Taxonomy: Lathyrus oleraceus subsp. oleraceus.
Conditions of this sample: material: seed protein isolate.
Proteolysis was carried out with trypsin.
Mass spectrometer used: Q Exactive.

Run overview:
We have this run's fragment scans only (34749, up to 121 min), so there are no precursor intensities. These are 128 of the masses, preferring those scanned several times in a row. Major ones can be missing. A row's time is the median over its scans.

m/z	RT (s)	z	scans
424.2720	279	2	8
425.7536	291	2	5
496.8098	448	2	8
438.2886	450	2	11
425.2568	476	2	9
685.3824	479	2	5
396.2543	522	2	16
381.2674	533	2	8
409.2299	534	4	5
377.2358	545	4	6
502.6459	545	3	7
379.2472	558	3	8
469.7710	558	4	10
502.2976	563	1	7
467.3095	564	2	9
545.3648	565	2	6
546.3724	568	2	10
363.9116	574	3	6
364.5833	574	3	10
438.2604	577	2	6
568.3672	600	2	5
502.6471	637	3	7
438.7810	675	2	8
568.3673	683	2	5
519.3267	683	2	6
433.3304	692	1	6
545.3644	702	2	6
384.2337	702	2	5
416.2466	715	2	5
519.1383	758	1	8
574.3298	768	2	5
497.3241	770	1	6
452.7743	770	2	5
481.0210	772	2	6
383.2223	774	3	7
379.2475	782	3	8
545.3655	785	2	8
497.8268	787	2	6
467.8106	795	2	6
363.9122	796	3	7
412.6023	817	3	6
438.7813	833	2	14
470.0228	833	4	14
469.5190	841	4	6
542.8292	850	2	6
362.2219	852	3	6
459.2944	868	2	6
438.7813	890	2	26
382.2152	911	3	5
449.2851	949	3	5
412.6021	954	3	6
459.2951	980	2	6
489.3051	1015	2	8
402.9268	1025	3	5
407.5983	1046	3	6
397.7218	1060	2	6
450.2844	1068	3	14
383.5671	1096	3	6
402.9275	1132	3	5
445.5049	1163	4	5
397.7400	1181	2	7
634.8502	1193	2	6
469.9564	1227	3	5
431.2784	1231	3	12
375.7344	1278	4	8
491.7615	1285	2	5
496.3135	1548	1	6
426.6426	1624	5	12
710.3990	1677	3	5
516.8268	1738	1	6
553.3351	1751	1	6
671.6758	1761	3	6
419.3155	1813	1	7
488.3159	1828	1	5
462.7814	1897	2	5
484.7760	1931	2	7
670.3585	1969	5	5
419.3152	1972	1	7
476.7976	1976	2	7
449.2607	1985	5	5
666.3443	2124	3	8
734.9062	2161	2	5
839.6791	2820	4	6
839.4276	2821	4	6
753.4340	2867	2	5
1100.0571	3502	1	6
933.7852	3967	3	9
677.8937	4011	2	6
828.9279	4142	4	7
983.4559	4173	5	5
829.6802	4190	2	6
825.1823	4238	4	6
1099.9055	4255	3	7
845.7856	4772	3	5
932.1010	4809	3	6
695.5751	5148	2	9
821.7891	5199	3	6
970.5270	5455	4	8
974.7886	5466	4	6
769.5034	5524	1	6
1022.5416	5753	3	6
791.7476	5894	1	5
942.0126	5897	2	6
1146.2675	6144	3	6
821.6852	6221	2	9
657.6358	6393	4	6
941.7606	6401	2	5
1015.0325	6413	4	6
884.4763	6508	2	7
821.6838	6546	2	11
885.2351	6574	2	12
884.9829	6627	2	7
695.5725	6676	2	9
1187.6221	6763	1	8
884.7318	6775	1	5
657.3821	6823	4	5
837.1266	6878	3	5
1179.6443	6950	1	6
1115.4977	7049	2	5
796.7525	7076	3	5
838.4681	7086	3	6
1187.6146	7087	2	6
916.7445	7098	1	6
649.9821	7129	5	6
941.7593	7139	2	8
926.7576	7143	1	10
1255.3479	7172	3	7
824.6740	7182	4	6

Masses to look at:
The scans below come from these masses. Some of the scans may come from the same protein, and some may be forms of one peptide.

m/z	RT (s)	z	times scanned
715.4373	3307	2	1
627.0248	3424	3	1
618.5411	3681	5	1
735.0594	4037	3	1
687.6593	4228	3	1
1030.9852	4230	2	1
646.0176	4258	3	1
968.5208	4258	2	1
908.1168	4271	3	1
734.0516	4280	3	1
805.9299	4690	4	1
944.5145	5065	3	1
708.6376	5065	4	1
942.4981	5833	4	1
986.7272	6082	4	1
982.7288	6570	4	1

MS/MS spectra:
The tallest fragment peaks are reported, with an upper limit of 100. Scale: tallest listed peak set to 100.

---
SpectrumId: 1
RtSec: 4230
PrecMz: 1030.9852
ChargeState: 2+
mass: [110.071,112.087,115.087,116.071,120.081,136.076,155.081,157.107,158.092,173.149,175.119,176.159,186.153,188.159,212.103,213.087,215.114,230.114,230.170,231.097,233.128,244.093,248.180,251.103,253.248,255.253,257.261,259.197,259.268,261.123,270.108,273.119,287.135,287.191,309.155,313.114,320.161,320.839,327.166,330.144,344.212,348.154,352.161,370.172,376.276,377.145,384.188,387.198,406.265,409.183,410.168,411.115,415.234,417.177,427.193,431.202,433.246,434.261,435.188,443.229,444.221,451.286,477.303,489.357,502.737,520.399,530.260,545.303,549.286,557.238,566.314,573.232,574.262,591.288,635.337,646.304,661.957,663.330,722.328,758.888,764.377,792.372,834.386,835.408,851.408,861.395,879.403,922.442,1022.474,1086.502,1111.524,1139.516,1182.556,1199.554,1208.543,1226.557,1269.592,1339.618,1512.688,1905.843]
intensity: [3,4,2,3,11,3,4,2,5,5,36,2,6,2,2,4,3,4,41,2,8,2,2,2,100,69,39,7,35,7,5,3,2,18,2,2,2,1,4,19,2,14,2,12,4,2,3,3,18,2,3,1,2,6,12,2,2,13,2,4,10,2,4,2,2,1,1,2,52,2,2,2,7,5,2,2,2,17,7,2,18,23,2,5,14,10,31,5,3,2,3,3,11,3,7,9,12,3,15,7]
Shortlist:
1. [+229.1629]-GFDNESPYSIMFGPDR | 0.99
Source protein: Calnexin homolog (KIW84_051818, A0A9D4WNC7)
Annotation:
y1 +R: 175.12
y3 +PD: 387.20
y4 +G: 444.22
y5 +F: 591.29
y6 +M: 722.33
y7 +I: 835.41
y8 +S: 922.44
y10 +PY: 1182.56
y11 +S: 1269.59
y13 +NE: 1512.69
b1 +[+229.1629]-G: 287.19
b2 +F: 434.26
b3 +D: 549.29
b4 +N: 663.33
b5 +E: 792.37
b6 +S: 879.40
b8 +PY: 1139.52
b9 +S: 1226.56
y1-H2O: 157.11
y1-NH3: 158.09
y2-NH3: 273.12
y3-NH3: 370.17
y4-NH3: 427.19
y5-NH3: 574.26
b4-NH3: 646.30
b6-H2O: 861.40
b9-H2O: 1208.54
a1: 259.20
a2: 406.27
a4: 635.34
a5: 764.38
a6: 851.41
a8: 1111.52
parent-NH3^2+: 1022.47
int(GP): 155.08
int(PD): 213.09
int(PY-CO): 233.13
int(NE): 244.09
int(YS): 251.10
int(PY): 261.12
int(GPD): 270.11
int(SPY-H2O): 330.14
int(SPY): 348.15
int(FDN): 377.15
int(FGPD): 417.18
int(SPYS): 435.19
Imm-R-NH3: 112.09
Imm-F: 120.08
Imm-Y: 136.08
intact tag: 230.17

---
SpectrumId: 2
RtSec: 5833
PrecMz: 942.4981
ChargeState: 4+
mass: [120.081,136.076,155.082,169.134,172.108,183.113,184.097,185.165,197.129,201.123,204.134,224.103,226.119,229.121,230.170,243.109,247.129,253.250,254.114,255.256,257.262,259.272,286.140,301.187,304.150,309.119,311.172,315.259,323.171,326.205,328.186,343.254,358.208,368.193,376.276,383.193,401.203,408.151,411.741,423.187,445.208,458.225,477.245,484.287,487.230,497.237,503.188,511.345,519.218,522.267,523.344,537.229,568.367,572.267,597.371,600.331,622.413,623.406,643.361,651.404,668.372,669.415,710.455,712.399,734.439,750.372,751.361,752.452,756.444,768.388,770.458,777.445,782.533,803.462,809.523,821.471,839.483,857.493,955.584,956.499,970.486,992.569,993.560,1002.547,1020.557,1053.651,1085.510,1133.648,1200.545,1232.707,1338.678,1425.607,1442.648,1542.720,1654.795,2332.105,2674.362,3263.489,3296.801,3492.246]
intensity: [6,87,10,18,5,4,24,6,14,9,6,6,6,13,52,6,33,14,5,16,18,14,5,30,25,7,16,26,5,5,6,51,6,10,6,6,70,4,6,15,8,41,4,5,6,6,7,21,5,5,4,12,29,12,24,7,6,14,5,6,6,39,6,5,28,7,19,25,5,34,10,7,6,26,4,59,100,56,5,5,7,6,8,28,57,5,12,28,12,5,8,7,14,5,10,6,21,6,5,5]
Shortlist: none found

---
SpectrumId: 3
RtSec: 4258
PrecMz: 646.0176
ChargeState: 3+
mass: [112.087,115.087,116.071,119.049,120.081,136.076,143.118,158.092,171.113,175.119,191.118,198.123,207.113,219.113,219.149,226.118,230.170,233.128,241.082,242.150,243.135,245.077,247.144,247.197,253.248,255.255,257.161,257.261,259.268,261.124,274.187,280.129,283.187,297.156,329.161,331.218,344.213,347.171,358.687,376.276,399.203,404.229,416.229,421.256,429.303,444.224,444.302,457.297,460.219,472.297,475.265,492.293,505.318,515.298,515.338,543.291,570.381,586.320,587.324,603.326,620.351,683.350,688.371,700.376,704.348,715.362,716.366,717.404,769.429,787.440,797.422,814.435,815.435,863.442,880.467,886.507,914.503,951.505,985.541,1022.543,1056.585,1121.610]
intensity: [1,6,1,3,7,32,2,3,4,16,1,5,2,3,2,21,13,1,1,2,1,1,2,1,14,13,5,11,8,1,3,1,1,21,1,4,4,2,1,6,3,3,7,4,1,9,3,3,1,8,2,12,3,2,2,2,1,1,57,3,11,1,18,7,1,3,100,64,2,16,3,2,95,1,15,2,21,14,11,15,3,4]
Shortlist:
1. [+229.1629]-ELDEVVAAYPQAFVR | 0.99
Source protein: Ribulose bisphosphate carboxylase small subunit, chloroplastic 3 (RBCS.3A, P07689) (or a close relative)
Annotation:
y1 +R: 175.12
y2 +V: 274.19
y3 +F: 421.26
y4 +A: 492.29
y5 +Q: 620.35
y6 +P: 717.40
y7 +Y: 880.47
y8 +A: 951.51
y9 +A: 1022.54
y10 +V: 1121.61
b2 +[+229.1629]-EL: 472.30
b3 +D: 587.32
b4 +E: 716.37
b5 +V: 815.44
b6 +V: 914.50
b7 +A: 985.54
b8 +A: 1056.59
y1-NH3: 158.09
y2-NH3: 257.16
y3-NH3: 404.23
y4-NH3: 475.27
y5-NH3: 603.33
y6-NH3: 700.38
y7-NH3: 863.44
b5-H2O: 797.42
a1: 331.22
a2: 444.30
a4: 688.37
a5: 787.44
a6: 886.51
int(VA-CO): 143.12
int(VA): 171.11
int(AF-CO): 191.12
int(PQ-CO): 198.12
int(AF): 219.11
int(FV-CO): 219.15
int(PQ): 226.12
int(YP-CO): 233.13
int(VAA): 242.15
int(DE): 245.08
int(FV): 247.14
int(YP): 261.12
int(PQA): 297.16
int(QAF): 347.17
int(PQAF): 444.22
int(AYPQ): 460.22
int(PQAFV): 543.29
Imm-R-NH3: 112.09
Imm-F: 120.08
Imm-Y: 136.08
intact tag: 230.17

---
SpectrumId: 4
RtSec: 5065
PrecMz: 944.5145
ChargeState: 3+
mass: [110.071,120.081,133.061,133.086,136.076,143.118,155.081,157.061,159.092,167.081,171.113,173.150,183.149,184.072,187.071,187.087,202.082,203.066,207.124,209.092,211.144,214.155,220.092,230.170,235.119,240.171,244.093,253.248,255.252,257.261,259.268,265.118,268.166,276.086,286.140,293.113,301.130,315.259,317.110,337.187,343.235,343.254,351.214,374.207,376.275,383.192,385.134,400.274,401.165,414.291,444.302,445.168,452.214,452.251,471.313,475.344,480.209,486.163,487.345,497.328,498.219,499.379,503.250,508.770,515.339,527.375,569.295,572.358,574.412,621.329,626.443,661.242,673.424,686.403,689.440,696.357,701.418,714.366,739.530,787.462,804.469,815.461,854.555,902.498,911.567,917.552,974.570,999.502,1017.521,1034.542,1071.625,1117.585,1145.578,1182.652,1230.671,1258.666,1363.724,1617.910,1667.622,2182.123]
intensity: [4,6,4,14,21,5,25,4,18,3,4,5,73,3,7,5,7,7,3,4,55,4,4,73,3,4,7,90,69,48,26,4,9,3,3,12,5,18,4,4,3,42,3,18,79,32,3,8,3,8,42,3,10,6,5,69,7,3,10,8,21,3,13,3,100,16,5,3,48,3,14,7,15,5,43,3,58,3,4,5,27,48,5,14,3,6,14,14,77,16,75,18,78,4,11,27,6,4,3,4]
Shortlist:
1. [+229.1629]-ITAWNSDQLPIYEPGLDDVVK[+229.1629] | 0.99
Source protein: UDP-glucose 6-dehydrogenase (KIW84_036069, A0A9D4Y3M5)
Annotation:
y1 +K[+229.1629]: 376.28
y2 +V: 475.34
y3 +V: 574.41
y4 +D: 689.44
y5 +D: 804.47
y6 +L: 917.55
y7 +G: 974.57
y8 +P: 1071.63
y10 +YE: 1363.72
b1 +[+229.1629]-I: 343.25
b2 +T: 444.30
b3 +A: 515.34
b4 +W: 701.42
b5 +N: 815.46
b6 +S: 902.50
b7 +D: 1017.52
b8 +Q: 1145.58
b9 +L: 1258.67
y9-H2O: 1182.65
b3-H2O: 497.33
b7-H2O: 999.50
a1: 315.26
a3: 487.35
a4: 673.42
a5: 787.46
a8: 1117.59
a9: 1230.67
int(GL-CO): 143.12
int(PG): 155.08
int(GL): 171.11
int(LP-CO): 183.15
int(NS-H2O): 184.07
int(NS): 202.08
int(SD): 203.07
int(LP): 211.14
int(DQ): 244.09
int(YE-CO): 265.12
int(PGL): 268.17
int(GLD): 286.14
int(YE): 293.11
int(WN): 301.13
int(NSD): 317.11
int(PIY): 374.21
int(PGLD): 383.19
int(GLDD): 401.17
int(NSDQ): 445.17
int(PGLDD): 498.22
int(PIYE): 503.25
Imm-Y: 136.08
Imm-W: 159.09
intact tag: 230.17

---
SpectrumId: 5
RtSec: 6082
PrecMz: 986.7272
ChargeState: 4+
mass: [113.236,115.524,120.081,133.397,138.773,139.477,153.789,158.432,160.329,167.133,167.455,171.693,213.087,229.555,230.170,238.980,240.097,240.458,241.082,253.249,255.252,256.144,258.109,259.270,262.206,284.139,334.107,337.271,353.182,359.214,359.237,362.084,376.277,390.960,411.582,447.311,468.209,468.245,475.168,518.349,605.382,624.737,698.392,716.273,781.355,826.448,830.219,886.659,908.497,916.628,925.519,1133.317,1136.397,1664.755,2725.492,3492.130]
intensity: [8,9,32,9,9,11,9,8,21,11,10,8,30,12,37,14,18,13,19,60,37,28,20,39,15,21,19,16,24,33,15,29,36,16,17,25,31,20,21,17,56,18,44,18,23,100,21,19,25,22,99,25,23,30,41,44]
Shortlist:
1. [+229.1629]-EPLEQVLEQEQPDC[+45.9877]LVADM[+15.9949]FFPWSTDSAAK[+229.1629] | 0.90
Source protein: Glycosyltransferase (KIW84_073258, A0A9D4ZWD0)
Annotation:
y1 +K[+229.1629]: 376.28
y2 +A: 447.31
y3 +A: 518.35
y4 +S: 605.38
y7 +STD: 908.50
b1 +[+229.1629]-E: 359.21
b4 +PLE: 698.39
b5 +Q: 826.45
b6 +V: 925.52
int(ADM[+15.9949]): 334.11
int(PDC[+45.9877]): 362.08
int(PLEQ): 468.25
int(PDC[+45.9877]L): 475.17
Imm-F: 120.08
intact tag: 230.17

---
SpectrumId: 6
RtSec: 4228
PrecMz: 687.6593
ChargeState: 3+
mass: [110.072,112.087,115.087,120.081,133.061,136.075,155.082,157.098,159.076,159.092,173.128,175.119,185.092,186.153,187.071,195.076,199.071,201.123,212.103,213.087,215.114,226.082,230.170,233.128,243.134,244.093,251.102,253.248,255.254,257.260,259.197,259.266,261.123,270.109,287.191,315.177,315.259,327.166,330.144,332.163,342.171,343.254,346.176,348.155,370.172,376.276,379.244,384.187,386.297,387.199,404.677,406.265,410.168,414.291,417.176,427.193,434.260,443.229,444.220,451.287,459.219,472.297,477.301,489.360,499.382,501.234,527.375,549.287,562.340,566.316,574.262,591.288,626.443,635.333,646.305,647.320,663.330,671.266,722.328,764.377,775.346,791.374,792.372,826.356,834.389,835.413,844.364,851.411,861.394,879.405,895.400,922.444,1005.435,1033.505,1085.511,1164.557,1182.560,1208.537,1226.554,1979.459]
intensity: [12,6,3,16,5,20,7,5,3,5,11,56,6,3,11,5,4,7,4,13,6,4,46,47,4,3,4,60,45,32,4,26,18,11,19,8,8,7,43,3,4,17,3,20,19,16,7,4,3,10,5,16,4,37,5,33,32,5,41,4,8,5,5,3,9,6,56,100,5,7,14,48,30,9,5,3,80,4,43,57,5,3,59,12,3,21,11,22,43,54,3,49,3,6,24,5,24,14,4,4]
The same neutral mass as scan 1, in a different charge state and at about the same time. Shared peaks include that scan's y1, y3, y4, y5, y6, y7, y8 and y10.
Shortlist:
1. [+229.1629]-GFDNESPYSIMFGPDR | 0.99
Source protein: Calnexin homolog (KIW84_051818, A0A9D4WNC7)
Annotation:
y1 +R: 175.12
y3 +PD: 387.20
y4 +G: 444.22
y5 +F: 591.29
y6 +M: 722.33
y7 +I: 835.41
y8 +S: 922.44
y9 +Y: 1085.51
y10 +P: 1182.56
b1 +[+229.1629]-G: 287.19
b2 +F: 434.26
b3 +D: 549.29
b4 +N: 663.33
b5 +E: 792.37
b6 +S: 879.41
b9 +PYS: 1226.55
y3-NH3: 370.17
y4-NH3: 427.19
y5-NH3: 574.26
y10-H2O: 1164.56
b4-NH3: 646.31
b5-NH3: 775.35
b6-H2O: 861.39
b9-H2O: 1208.54
a1: 259.20
a2: 406.27
a4: 635.33
a5: 764.38
a6: 851.41
int(GP): 155.08
int(SP-CO): 157.10
int(SI-CO): 173.13
int(SP): 185.09
int(SI): 201.12
int(PD): 213.09
int(NE-H2O): 226.08
int(PY-CO): 233.13
int(NE): 244.09
int(YS): 251.10
int(PY): 261.12
int(GPD): 270.11
int(SPY-H2O): 330.14
int(SIM): 332.16
int(SPY): 348.16
int(FGPD): 417.18
Imm-R-NH3: 112.09
Imm-F: 120.08
Imm-Y: 136.08
intact tag: 230.17

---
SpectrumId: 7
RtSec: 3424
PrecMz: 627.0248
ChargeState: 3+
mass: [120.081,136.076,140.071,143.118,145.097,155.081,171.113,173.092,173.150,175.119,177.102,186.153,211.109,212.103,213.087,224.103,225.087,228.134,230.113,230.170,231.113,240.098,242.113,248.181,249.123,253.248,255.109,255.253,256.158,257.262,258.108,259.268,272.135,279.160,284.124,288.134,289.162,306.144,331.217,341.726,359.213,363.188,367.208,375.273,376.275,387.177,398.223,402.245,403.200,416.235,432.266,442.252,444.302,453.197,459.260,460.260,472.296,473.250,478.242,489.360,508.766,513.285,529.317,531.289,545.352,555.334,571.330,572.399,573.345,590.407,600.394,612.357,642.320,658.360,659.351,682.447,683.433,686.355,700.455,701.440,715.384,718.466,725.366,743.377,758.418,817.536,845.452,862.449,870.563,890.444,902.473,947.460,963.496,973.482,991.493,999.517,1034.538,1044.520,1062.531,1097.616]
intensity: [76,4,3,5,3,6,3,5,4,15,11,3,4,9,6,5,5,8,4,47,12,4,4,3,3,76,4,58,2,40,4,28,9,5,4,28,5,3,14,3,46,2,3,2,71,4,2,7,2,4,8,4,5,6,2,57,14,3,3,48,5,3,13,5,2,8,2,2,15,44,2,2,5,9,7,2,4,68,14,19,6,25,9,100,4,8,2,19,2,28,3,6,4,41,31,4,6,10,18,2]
Shortlist:
1. [+229.1629]-ETPEGFTAVQTLK[+229.1629] | 0.99
Source protein: UDP-glucose 6-dehydrogenase (KIW84_036069, A0A9D4Y3M5)
Annotation:
y1 +K[+229.1629]: 376.28
y2 +L: 489.36
y3 +T: 590.41
y4 +Q: 718.47
y5 +V: 817.54
b1 +[+229.1629]-E: 359.21
b2 +T: 460.26
b4 +PE: 686.36
b5 +G: 743.38
b6 +F: 890.44
b7 +T: 991.49
b8 +A: 1062.53
y3-H2O: 572.40
y4-H2O: 700.46
y4-NH3: 701.44
y6-H2O: 870.56
b2-H2O: 442.25
b5-H2O: 725.37
b7-H2O: 973.48
b8-H2O: 1044.52
a1: 331.22
a2: 432.27
a3: 529.32
a4: 658.36
a5: 715.38
a6: 862.45
a7: 963.50
a8: 1034.54
int(AV-CO): 143.12
int(TA-CO): 145.10
int(TA-H2O): 155.08
int(AV): 171.11
int(TA): 173.09
int(QT-H2O): 212.10
int(VQ): 228.13
int(QT): 230.11
int(FT-H2O): 231.11
int(FT): 249.12
int(PEG): 284.12
int(GFT-H2O): 288.13
int(GFT): 306.14
Imm-F: 120.08
intact tag: 230.17

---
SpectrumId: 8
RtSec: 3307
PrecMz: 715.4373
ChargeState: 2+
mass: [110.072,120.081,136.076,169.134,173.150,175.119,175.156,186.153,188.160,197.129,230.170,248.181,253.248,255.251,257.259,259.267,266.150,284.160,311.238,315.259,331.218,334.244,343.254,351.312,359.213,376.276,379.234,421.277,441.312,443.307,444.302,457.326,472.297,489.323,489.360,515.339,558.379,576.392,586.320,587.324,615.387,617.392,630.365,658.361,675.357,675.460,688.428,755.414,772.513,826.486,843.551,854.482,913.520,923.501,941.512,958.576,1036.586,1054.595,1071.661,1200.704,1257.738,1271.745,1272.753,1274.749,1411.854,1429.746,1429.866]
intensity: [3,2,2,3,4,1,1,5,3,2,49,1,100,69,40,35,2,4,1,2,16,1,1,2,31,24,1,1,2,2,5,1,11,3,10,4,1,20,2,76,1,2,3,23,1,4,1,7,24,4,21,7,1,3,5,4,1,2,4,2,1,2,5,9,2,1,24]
Shortlist:
1. [+229.1629]-ELDAPVSLK[+229.1629] | 0.99
Source protein: Calnexin homolog (KIW84_051818, A0A9D4WNC7)
Annotation:
y1 +K[+229.1629]: 376.28
y2 +L: 489.36
y3 +S: 576.39
y4 +V: 675.46
y5 +P: 772.51
y6 +A: 843.55
y7 +D: 958.58
y8 +L: 1071.66
b1 +[+229.1629]-E: 359.21
b2 +L: 472.30
b3 +D: 587.32
b4 +A: 658.36
b5 +P: 755.41
b6 +V: 854.48
b7 +S: 941.51
b8 +L: 1054.60
y3-H2O: 558.38
b7-H2O: 923.50
b8-H2O: 1036.59
a1: 331.22
a2: 444.30
a4: 630.37
a6: 826.49
a7: 913.52
parent: 1429.87
int(PV-CO): 169.13
int(PV): 197.13
int(PVS-H2O): 266.15
int(PVS): 284.16
intact tag: 230.17

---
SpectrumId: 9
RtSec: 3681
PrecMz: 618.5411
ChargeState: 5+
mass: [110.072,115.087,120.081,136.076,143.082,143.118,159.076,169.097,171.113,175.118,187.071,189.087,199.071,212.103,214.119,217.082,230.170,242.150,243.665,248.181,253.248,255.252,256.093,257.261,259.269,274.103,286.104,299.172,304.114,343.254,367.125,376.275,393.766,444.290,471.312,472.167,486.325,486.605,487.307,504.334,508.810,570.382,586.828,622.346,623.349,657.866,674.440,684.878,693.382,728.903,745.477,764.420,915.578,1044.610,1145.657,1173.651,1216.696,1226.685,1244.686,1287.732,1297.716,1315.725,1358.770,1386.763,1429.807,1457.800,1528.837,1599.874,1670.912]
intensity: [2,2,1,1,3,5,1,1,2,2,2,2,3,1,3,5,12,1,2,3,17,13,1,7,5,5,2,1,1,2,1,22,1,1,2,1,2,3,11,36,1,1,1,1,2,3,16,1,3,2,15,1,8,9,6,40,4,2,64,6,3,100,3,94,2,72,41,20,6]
Shortlist:
1. [+229.1629]-QK[+229.1629]AEEEAAAAAAAASESEGIAGIQK[+229.1629] | 0.99
Source protein: Calnexin homolog (KIW84_051818, A0A9D4WNC7)
Annotation:
y1 +K[+229.1629]: 376.28
y2 +Q: 504.33
y4 +GI: 674.44
y5 +A: 745.48
b3^2+ +[+229.1629]-QK[+229.1629]A: 393.77
b5 +EE: 1044.61
b6 +E: 1173.65
b7 +A: 1244.69
b8 +A: 1315.73
b9 +A: 1386.76
b10 +A: 1457.80
b11 +A: 1528.84
b12 +A: 1599.87
b13 +A: 1670.91
y2-H2O: 486.33
y2-NH3: 487.31
y10-NH3^2+: 622.35
b7-H2O: 1226.69
b8-H2O: 1297.72
b9-H2O^2+: 684.88
a6: 1145.66
a7: 1216.70
a8: 1287.73
a9: 1358.77
a10: 1429.81
int(AA-CO): 115.09
int(AA): 143.08
int(GI-CO): 143.12
int(AS): 159.08
int(GI): 171.11
int(EG): 187.07
int(SE-CO): 189.09
int(SE-H2O): 199.07
int(AAA): 214.12
int(SE): 217.08
int(IQ): 242.15
int(SEG-H2O): 256.09
int(SEG): 274.10
int(SES-H2O): 286.10
int(GIQ): 299.17
int(SES): 304.11
intact tag: 230.17

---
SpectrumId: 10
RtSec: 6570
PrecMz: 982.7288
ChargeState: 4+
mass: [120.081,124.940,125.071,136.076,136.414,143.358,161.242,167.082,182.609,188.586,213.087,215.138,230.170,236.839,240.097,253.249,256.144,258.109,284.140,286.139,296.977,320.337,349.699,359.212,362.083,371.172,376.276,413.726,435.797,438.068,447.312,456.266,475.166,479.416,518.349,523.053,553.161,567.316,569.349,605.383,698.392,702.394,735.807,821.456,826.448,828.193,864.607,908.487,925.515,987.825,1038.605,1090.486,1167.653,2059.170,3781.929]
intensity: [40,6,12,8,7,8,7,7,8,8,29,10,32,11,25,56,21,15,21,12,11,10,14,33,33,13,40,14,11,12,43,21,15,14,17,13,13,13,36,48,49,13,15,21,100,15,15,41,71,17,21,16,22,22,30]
Relative to scan 5, this peptide measures about 15.99 Da lighter. The peaks in common include scan 5's b4, b5, b6, y1, y2, y3, y4 and y7.
Shortlist:
1. [+229.1629]-EPLEQVLEQEQPDC[+45.9877]LVADMFFPWSTDSAAK[+229.1629] | 0.90
Source protein: Glycosyltransferase (KIW84_073258, A0A9D4ZWD0)
Annotation:
y1 +K[+229.1629]: 376.28
y2 +A: 447.31
y3 +A: 518.35
y4 +S: 605.38
y6 +TD: 821.46
y7 +S: 908.49
b1 +[+229.1629]-E: 359.21
b2 +P: 456.27
b3 +L: 569.35
b4 +E: 698.39
b5 +Q: 826.45
b6 +V: 925.52
b7 +L: 1038.61
b8 +E: 1167.65
y5-H2O: 702.39
int(PD): 213.09
int(EQ-H2O): 240.10
int(PW-CO): 256.14
int(EQ): 258.11
int(PW): 284.14
int(VAD): 286.14
int(PDC[+45.9877]): 362.08
int(PWS): 371.17
int(PDC[+45.9877]L): 475.17
int(PLEQV): 567.32
Imm-F: 120.08
intact tag: 230.17

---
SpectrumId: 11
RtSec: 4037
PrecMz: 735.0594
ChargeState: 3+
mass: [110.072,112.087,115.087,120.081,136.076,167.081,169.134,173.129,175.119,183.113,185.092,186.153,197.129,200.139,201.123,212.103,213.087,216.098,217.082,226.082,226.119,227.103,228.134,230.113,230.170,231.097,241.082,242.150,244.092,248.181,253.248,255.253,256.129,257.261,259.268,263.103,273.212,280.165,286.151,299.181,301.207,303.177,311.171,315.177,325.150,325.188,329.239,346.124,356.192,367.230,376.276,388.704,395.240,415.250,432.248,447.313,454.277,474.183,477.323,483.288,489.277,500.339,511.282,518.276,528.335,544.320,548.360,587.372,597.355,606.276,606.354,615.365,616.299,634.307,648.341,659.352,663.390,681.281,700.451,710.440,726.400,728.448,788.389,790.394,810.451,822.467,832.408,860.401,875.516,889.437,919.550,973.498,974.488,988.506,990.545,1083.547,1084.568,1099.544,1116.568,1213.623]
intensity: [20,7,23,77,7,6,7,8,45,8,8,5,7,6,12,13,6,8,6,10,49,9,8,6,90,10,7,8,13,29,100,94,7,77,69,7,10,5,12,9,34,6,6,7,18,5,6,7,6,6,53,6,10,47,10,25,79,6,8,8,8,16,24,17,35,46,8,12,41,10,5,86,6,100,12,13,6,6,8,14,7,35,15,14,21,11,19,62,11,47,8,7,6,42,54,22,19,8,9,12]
Shortlist:
1. [+229.1629]-ANLSIFDPQVTEDQIQR | 0.99
Source protein: UDP-glucose 6-dehydrogenase (KIW84_036069, A0A9D4Y3M5)
Annotation:
y1 +R: 175.12
y2 +Q: 303.18
y4 +QI: 544.32
y5 +D: 659.35
y6 +E: 788.39
y7 +T: 889.44
y8 +V: 988.51
y9 +Q: 1116.57
y10 +P: 1213.62
b1 +[+229.1629]-A: 301.21
b2 +N: 415.25
b3 +L: 528.34
b4 +S: 615.37
b5 +I: 728.45
b6 +F: 875.52
b7 +D: 990.55
y2-NH3: 286.15
y9-NH3: 1099.54
b4-H2O: 597.36
b5-H2O: 710.44
a1: 273.21
a3: 500.34
a4: 587.37
a5: 700.45
int(PQV): 325.19
int(TED): 346.12
int(TEDQ): 474.18
Imm-R-NH3: 112.09
Imm-F: 120.08
intact tag: 230.17

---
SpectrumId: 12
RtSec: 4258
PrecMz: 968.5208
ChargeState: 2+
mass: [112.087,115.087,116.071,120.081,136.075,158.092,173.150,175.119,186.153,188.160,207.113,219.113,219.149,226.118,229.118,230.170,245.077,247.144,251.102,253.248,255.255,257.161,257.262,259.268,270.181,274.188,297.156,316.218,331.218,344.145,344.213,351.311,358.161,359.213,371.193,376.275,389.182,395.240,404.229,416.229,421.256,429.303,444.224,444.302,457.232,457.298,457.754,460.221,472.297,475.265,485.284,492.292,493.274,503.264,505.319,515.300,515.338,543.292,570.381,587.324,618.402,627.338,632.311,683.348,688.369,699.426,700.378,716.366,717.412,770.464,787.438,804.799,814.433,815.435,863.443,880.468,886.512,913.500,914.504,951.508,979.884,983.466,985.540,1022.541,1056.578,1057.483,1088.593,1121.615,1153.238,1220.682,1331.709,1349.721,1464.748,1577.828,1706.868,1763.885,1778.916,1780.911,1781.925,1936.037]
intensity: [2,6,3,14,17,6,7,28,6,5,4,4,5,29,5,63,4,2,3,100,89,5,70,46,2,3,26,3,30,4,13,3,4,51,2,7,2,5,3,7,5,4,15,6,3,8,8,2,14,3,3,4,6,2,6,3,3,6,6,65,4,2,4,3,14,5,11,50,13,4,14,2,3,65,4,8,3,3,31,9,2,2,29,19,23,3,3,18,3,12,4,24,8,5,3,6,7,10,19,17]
The same neutral mass as scan 3, in a different charge state and at about the same time. The peaks in common include scan 3's y2, y3, y4, y6, y7, y8, y9 and y10.
Shortlist:
1. [+229.1629]-ELDEVVAAYPQAFVR | 0.99
Source protein: Ribulose bisphosphate carboxylase small subunit, chloroplastic 3 (RBCS.3A, P07689) (or a close relative)
Annotation:
y1 +R: 175.12
y2 +V: 274.19
y3 +F: 421.26
y4 +A: 492.29
y6 +PQ: 717.41
y7 +Y: 880.47
y8 +A: 951.51
y9 +A: 1022.54
y10 +V: 1121.62
y11 +V: 1220.68
y12 +E: 1349.72
y13 +D: 1464.75
y14 +L: 1577.83
b1 +[+229.1629]-E: 359.21
b2 +L: 472.30
b3 +D: 587.32
b4 +E: 716.37
b5 +V: 815.44
b6 +V: 914.50
b7 +A: 985.54
b8 +A: 1056.58
y1-NH3: 158.09
y2-NH3: 257.16
y3-NH3: 404.23
y4-NH3: 475.27
y6-NH3: 700.38
y7-NH3: 863.44
y9-NH3^2+: 503.26
y12-H2O: 1331.71
a1: 331.22
a2: 444.30
a4: 688.37
a5: 787.44
a6: 886.51
parent: 1936.04
int(AF): 219.11
int(FV-CO): 219.15
int(PQ): 226.12
int(LD): 229.12
int(DE): 245.08
int(FV): 247.14
int(VVA): 270.18
int(PQA): 297.16
int(DEV): 344.15
int(LDE): 358.16
int(YPQ): 389.18
int(PQAF): 444.22
int(LDEV): 457.23
int(AYPQ): 460.22
int(PQAFV): 543.29
Imm-R-NH3: 112.09
Imm-F: 120.08
Imm-Y: 136.08
intact tag: 230.17

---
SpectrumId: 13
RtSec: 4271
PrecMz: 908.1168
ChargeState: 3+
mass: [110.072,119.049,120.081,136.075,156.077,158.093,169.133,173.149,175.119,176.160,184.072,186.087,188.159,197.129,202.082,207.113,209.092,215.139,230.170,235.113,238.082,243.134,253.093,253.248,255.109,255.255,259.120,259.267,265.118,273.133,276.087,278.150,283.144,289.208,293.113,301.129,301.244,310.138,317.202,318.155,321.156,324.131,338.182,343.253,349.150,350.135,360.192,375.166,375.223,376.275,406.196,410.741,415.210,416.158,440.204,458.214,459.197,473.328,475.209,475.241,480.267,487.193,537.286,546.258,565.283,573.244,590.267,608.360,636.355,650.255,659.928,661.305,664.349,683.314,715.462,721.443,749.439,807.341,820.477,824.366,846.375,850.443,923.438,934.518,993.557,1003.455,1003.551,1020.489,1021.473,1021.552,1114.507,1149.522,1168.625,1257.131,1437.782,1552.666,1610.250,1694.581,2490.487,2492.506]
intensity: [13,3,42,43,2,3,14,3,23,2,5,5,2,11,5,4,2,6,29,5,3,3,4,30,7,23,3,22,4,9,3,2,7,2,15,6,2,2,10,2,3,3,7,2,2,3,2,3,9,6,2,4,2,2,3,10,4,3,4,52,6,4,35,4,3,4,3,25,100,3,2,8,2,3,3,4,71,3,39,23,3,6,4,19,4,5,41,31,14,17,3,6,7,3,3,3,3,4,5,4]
Shortlist:
1. [+229.1629]-SYGVIANSFYELEPVYADHYR | 0.99
Source protein: Glycosyltransferase (KIW84_073258, A0A9D4ZWD0)
Annotation:
y1 +R: 175.12
y2 +Y: 338.18
y3 +H: 475.24
y4 +D: 590.27
y5 +A: 661.31
y6 +Y: 824.37
y7 +V: 923.44
y8 +P: 1020.49
y9 +E: 1149.52
b1 +[+229.1629]-S: 317.20
b2 +Y: 480.27
b3 +G: 537.29
b4 +V: 636.36
b5 +I: 749.44
b6 +A: 820.48
b7 +N: 934.52
b8 +S: 1021.55
b9 +F: 1168.63
y1-NH3: 158.09
y2-NH3: 321.16
y3-NH3: 458.21
y4-NH3: 573.24
y6-NH3: 807.34
y8-NH3: 1003.46
a1: 289.21
a4: 608.36
a5: 721.44
a8: 993.56
int(PV-CO): 169.13
int(NS-H2O): 184.07
int(AN): 186.09
int(PV): 197.13
int(NS): 202.08
int(EL-CO): 215.14
int(EL): 243.13
int(DH): 253.09
int(YE-CO): 265.12
int(HY-CO): 273.13
int(YE): 293.11
int(HY): 301.13
int(ADH): 324.13
int(NSF): 349.15
int(YAD): 350.14
int(PVY): 360.19
int(YEL): 406.20
int(DHY): 416.16
int(YADH): 487.19
int(PVYAD): 546.26
int(PVYADH): 683.31
Imm-H: 110.07
Imm-F: 120.08
Imm-Y: 136.08
intact tag: 230.17

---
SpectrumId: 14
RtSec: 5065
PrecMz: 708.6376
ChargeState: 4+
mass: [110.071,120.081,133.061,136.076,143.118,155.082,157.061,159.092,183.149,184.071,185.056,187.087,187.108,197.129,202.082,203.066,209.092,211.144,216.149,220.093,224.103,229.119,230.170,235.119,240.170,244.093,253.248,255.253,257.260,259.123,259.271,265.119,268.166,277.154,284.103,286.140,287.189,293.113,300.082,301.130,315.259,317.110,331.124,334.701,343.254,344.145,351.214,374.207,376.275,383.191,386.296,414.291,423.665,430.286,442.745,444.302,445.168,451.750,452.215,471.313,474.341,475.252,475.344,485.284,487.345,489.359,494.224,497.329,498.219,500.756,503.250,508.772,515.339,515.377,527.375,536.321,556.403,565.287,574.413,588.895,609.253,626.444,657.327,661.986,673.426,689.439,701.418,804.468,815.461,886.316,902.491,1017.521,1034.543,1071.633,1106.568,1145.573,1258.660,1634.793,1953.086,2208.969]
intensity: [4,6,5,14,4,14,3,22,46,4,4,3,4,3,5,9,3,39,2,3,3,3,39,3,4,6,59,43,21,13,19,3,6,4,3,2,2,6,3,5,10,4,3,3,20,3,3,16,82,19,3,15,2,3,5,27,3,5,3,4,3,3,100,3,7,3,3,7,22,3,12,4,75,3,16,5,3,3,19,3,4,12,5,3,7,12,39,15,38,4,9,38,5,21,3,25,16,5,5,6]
The same neutral mass as scan 4, at another charge and at about the same time. The peaks in common include that scan's b8, b9, y1, y2, y3, y4, y5 and y8.
Shortlist:
1. [+229.1629]-ITAWNSDQLPIYEPGLDDVVK[+229.1629] | 0.99
Source protein: UDP-glucose 6-dehydrogenase (KIW84_036069, A0A9D4Y3M5)
Annotation:
y1 +K[+229.1629]: 376.28
y2 +V: 475.34
y3 +V: 574.41
y4 +D: 689.44
y5 +D: 804.47
y8 +PGL: 1071.63
y8^2+: 536.32
b1 +[+229.1629]-I: 343.25
b2 +T: 444.30
b3 +A: 515.34
b4 +W: 701.42
b5 +N: 815.46
b6 +S: 902.49
b7 +D: 1017.52
b8 +Q: 1145.57
b9 +L: 1258.66
y3-H2O: 556.40
b3-H2O: 497.33
a1: 315.26
a3: 487.35
a4: 673.43
int(PG): 155.08
int(LP-CO): 183.15
int(NS-H2O): 184.07
int(SD-H2O): 185.06
int(NS): 202.08
int(SD): 203.07
int(LP): 211.14
int(LD): 229.12
int(DQ): 244.09
int(YE-CO): 265.12
int(PGL): 268.17
int(IY): 277.15
int(GLD): 286.14
int(YE): 293.11
int(WN): 301.13
int(NSD): 317.11
int(SDQ): 331.12
int(LDD): 344.15
int(PIY): 374.21
int(PGLD): 383.19
int(NSDQ): 445.17
int(PGLDD): 498.22
int(PIYE): 503.25
int(PIYEPG): 657.33
Imm-Y: 136.08
Imm-W: 159.09
intact tag: 230.17

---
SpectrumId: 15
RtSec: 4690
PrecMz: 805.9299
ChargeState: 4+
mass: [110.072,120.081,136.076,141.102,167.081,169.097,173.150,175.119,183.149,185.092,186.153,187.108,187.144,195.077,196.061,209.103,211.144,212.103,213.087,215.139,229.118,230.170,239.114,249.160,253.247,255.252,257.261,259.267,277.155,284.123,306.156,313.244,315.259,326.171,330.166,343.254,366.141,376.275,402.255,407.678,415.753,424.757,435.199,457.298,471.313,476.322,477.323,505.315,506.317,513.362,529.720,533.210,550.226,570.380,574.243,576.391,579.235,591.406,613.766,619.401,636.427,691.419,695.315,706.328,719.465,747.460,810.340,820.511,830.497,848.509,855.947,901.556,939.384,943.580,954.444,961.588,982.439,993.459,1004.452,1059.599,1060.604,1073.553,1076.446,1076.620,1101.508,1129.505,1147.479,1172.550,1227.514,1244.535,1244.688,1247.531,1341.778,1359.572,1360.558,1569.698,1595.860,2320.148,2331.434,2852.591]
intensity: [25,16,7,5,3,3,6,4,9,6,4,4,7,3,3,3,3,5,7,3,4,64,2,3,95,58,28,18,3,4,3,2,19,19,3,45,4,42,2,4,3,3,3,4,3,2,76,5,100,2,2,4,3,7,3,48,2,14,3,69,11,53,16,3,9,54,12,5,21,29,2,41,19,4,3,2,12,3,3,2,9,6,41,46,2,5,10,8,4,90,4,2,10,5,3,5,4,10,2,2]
Shortlist:
1. [+229.1629]-LYIQTIDPAHEDRFEFDPLDVTK[+229.1629] | 0.99
Source protein: Catalase (P25890)
Annotation:
y1 +K[+229.1629]: 376.28
y2 +T: 477.32
y3 +V: 576.39
y4 +D: 691.42
y6 +PL: 901.56
y11: 1595.86
y12^2+ +D: 855.95
b1 +[+229.1629]-L: 343.25
b2 +Y: 506.32
b3 +I: 619.40
b4 +Q: 747.46
b5 +T: 848.51
b6 +I: 961.59
b7 +D: 1076.62
b17: 2320.15
b5-H2O: 830.50
b6-H2O: 943.58
b7-NH3: 1059.60
a1: 315.26
a3: 591.41
a4: 719.47
a5: 820.51
int(PA-CO): 141.10
int(PA): 169.10
int(PL-CO): 183.15
int(DP-CO): 185.09
int(TI-CO): 187.14
int(AH): 209.10
int(PL): 211.14
int(DP): 213.09
int(TI): 215.14
int(ID): 229.12
int(YI-CO): 249.16
int(YI): 277.16
int(DPA): 284.12
int(PAH): 306.16
int(IDP): 326.17
int(TID): 330.17
int(PAHE): 435.20
int(PAHED): 550.23
int(PAHEDR): 706.33
Imm-H: 110.07
Imm-F: 120.08
Imm-Y: 136.08
intact tag: 230.17

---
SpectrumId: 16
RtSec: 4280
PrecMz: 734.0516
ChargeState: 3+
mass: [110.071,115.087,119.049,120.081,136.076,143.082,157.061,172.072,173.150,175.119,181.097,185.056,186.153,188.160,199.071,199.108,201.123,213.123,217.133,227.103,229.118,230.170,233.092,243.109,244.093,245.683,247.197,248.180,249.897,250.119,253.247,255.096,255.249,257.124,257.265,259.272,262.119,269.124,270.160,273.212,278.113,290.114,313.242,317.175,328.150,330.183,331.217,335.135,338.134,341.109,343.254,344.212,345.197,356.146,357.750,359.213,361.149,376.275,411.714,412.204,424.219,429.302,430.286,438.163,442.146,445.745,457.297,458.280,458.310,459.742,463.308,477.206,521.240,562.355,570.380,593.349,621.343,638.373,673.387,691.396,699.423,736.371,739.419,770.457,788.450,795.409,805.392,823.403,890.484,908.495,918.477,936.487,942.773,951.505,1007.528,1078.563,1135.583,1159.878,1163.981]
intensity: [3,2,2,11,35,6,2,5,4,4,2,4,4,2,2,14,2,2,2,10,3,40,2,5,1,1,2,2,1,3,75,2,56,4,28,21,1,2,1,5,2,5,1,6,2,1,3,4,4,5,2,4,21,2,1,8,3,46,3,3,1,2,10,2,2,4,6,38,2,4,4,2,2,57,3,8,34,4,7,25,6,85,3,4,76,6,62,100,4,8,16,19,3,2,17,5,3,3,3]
Shortlist:
1. [+229.1629]-DLYDSIAAGNYPEWK[+229.1629] | 0.99
Source protein: Catalase (P25890)
Annotation:
y1 +K[+229.1629]: 376.28
y2 +W: 562.36
y3 +E: 691.40
y4 +P: 788.45
y5 +Y: 951.51
b1 +[+229.1629]-D: 345.20
b2 +L: 458.28
b3 +Y: 621.34
b4 +D: 736.37
b5 +S: 823.40
b6 +I: 936.49
b7 +A: 1007.53
b8 +A: 1078.56
b9 +G: 1135.58
y3-H2O: 673.39
b5-H2O: 805.39
b6-H2O: 918.48
a2: 430.29
a3: 593.35
a5: 795.41
a6: 908.50
int(AA-CO): 115.09
int(AA): 143.08
int(GN): 172.07
int(PE-CO): 199.11
int(SI): 201.12
int(PE): 227.10
int(AGN): 243.11
int(NY-CO): 250.12
int(NY): 278.11
int(GNY): 335.14
Imm-Y: 136.08
intact tag: 230.17

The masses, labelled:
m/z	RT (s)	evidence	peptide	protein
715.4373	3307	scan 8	[+229.1629]-ELDAPVSLK[+229.1629]	Calnexin homolog (A0A9D4WNC7)
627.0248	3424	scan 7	[+229.1629]-ETPEGFTAVQTLK[+229.1629]	UDP-glucose 6-dehydrogenase (A0A9D4Y3M5)
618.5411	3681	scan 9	[+229.1629]-QK[+229.1629]AEEEAAAAAAAASESEGIAGIQK[+229.1629]	Calnexin homolog (A0A9D4WNC7)
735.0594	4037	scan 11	[+229.1629]-ANLSIFDPQVTEDQIQR	UDP-glucose 6-dehydrogenase (A0A9D4Y3M5)
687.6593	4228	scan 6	[+229.1629]-GFDNESPYSIMFGPDR	Calnexin homolog (A0A9D4WNC7)
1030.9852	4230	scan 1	[+229.1629]-GFDNESPYSIMFGPDR	Calnexin homolog (A0A9D4WNC7)
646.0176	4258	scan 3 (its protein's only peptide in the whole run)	[+229.1629]-ELDEVVAAYPQAFVR	RBCS.3A (or a close relative) (rests on one peptide)
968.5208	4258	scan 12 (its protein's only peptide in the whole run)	[+229.1629]-ELDEVVAAYPQAFVR	RBCS.3A (or a close relative) (rests on one peptide)
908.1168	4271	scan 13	[+229.1629]-SYGVIANSFYELEPVYADHYR	Glycosyltransferase (A0A9D4ZWD0)
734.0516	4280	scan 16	[+229.1629]-DLYDSIAAGNYPEWK[+229.1629]	Catalase (P25890)
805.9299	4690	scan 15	[+229.1629]-LYIQTIDPAHEDRFEFDPLDVTK[+229.1629]	Catalase (P25890)
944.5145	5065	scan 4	[+229.1629]-ITAWNSDQLPIYEPGLDDVVK[+229.1629]	UDP-glucose 6-dehydrogenase (A0A9D4Y3M5)
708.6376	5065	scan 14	[+229.1629]-ITAWNSDQLPIYEPGLDDVVK[+229.1629]	UDP-glucose 6-dehydrogenase (A0A9D4Y3M5)
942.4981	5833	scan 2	no label	-
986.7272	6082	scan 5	[+229.1629]-EPLEQVLEQEQPDC[+45.9877]LVADM[+15.9949]FFPWSTDSAAK[+229.1629]	Glycosyltransferase (A0A9D4ZWD0)
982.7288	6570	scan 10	[+229.1629]-EPLEQVLEQEQPDC[+45.9877]LVADMFFPWSTDSAAK[+229.1629]	Glycosyltransferase (A0A9D4ZWD0)

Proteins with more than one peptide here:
- Scans 1, 6, 8 and 9: 3 peptides of Calnexin homolog (KIW84_051818, A0A9D4WNC7). These scans cover residues 92-100, 137-152 and 422-446 of its 552 residues.
- Scans 4, 7, 11 and 14: 3 peptides of UDP-glucose 6-dehydrogenase (KIW84_036069, A0A9D4Y3M5). These scans cover residues 39-59, 180-192 and 358-374 of its 480 residues.
- Scans 5, 10 and 13: 2 peptides of Glycosyltransferase (KIW84_073258, A0A9D4ZWD0). These scans cover residues 102-131 and 209-229 of its 481 residues.
- Scans 15 and 16: 2 peptides of Catalase (P25890). These scans cover residues 254-291 of its 494 residues.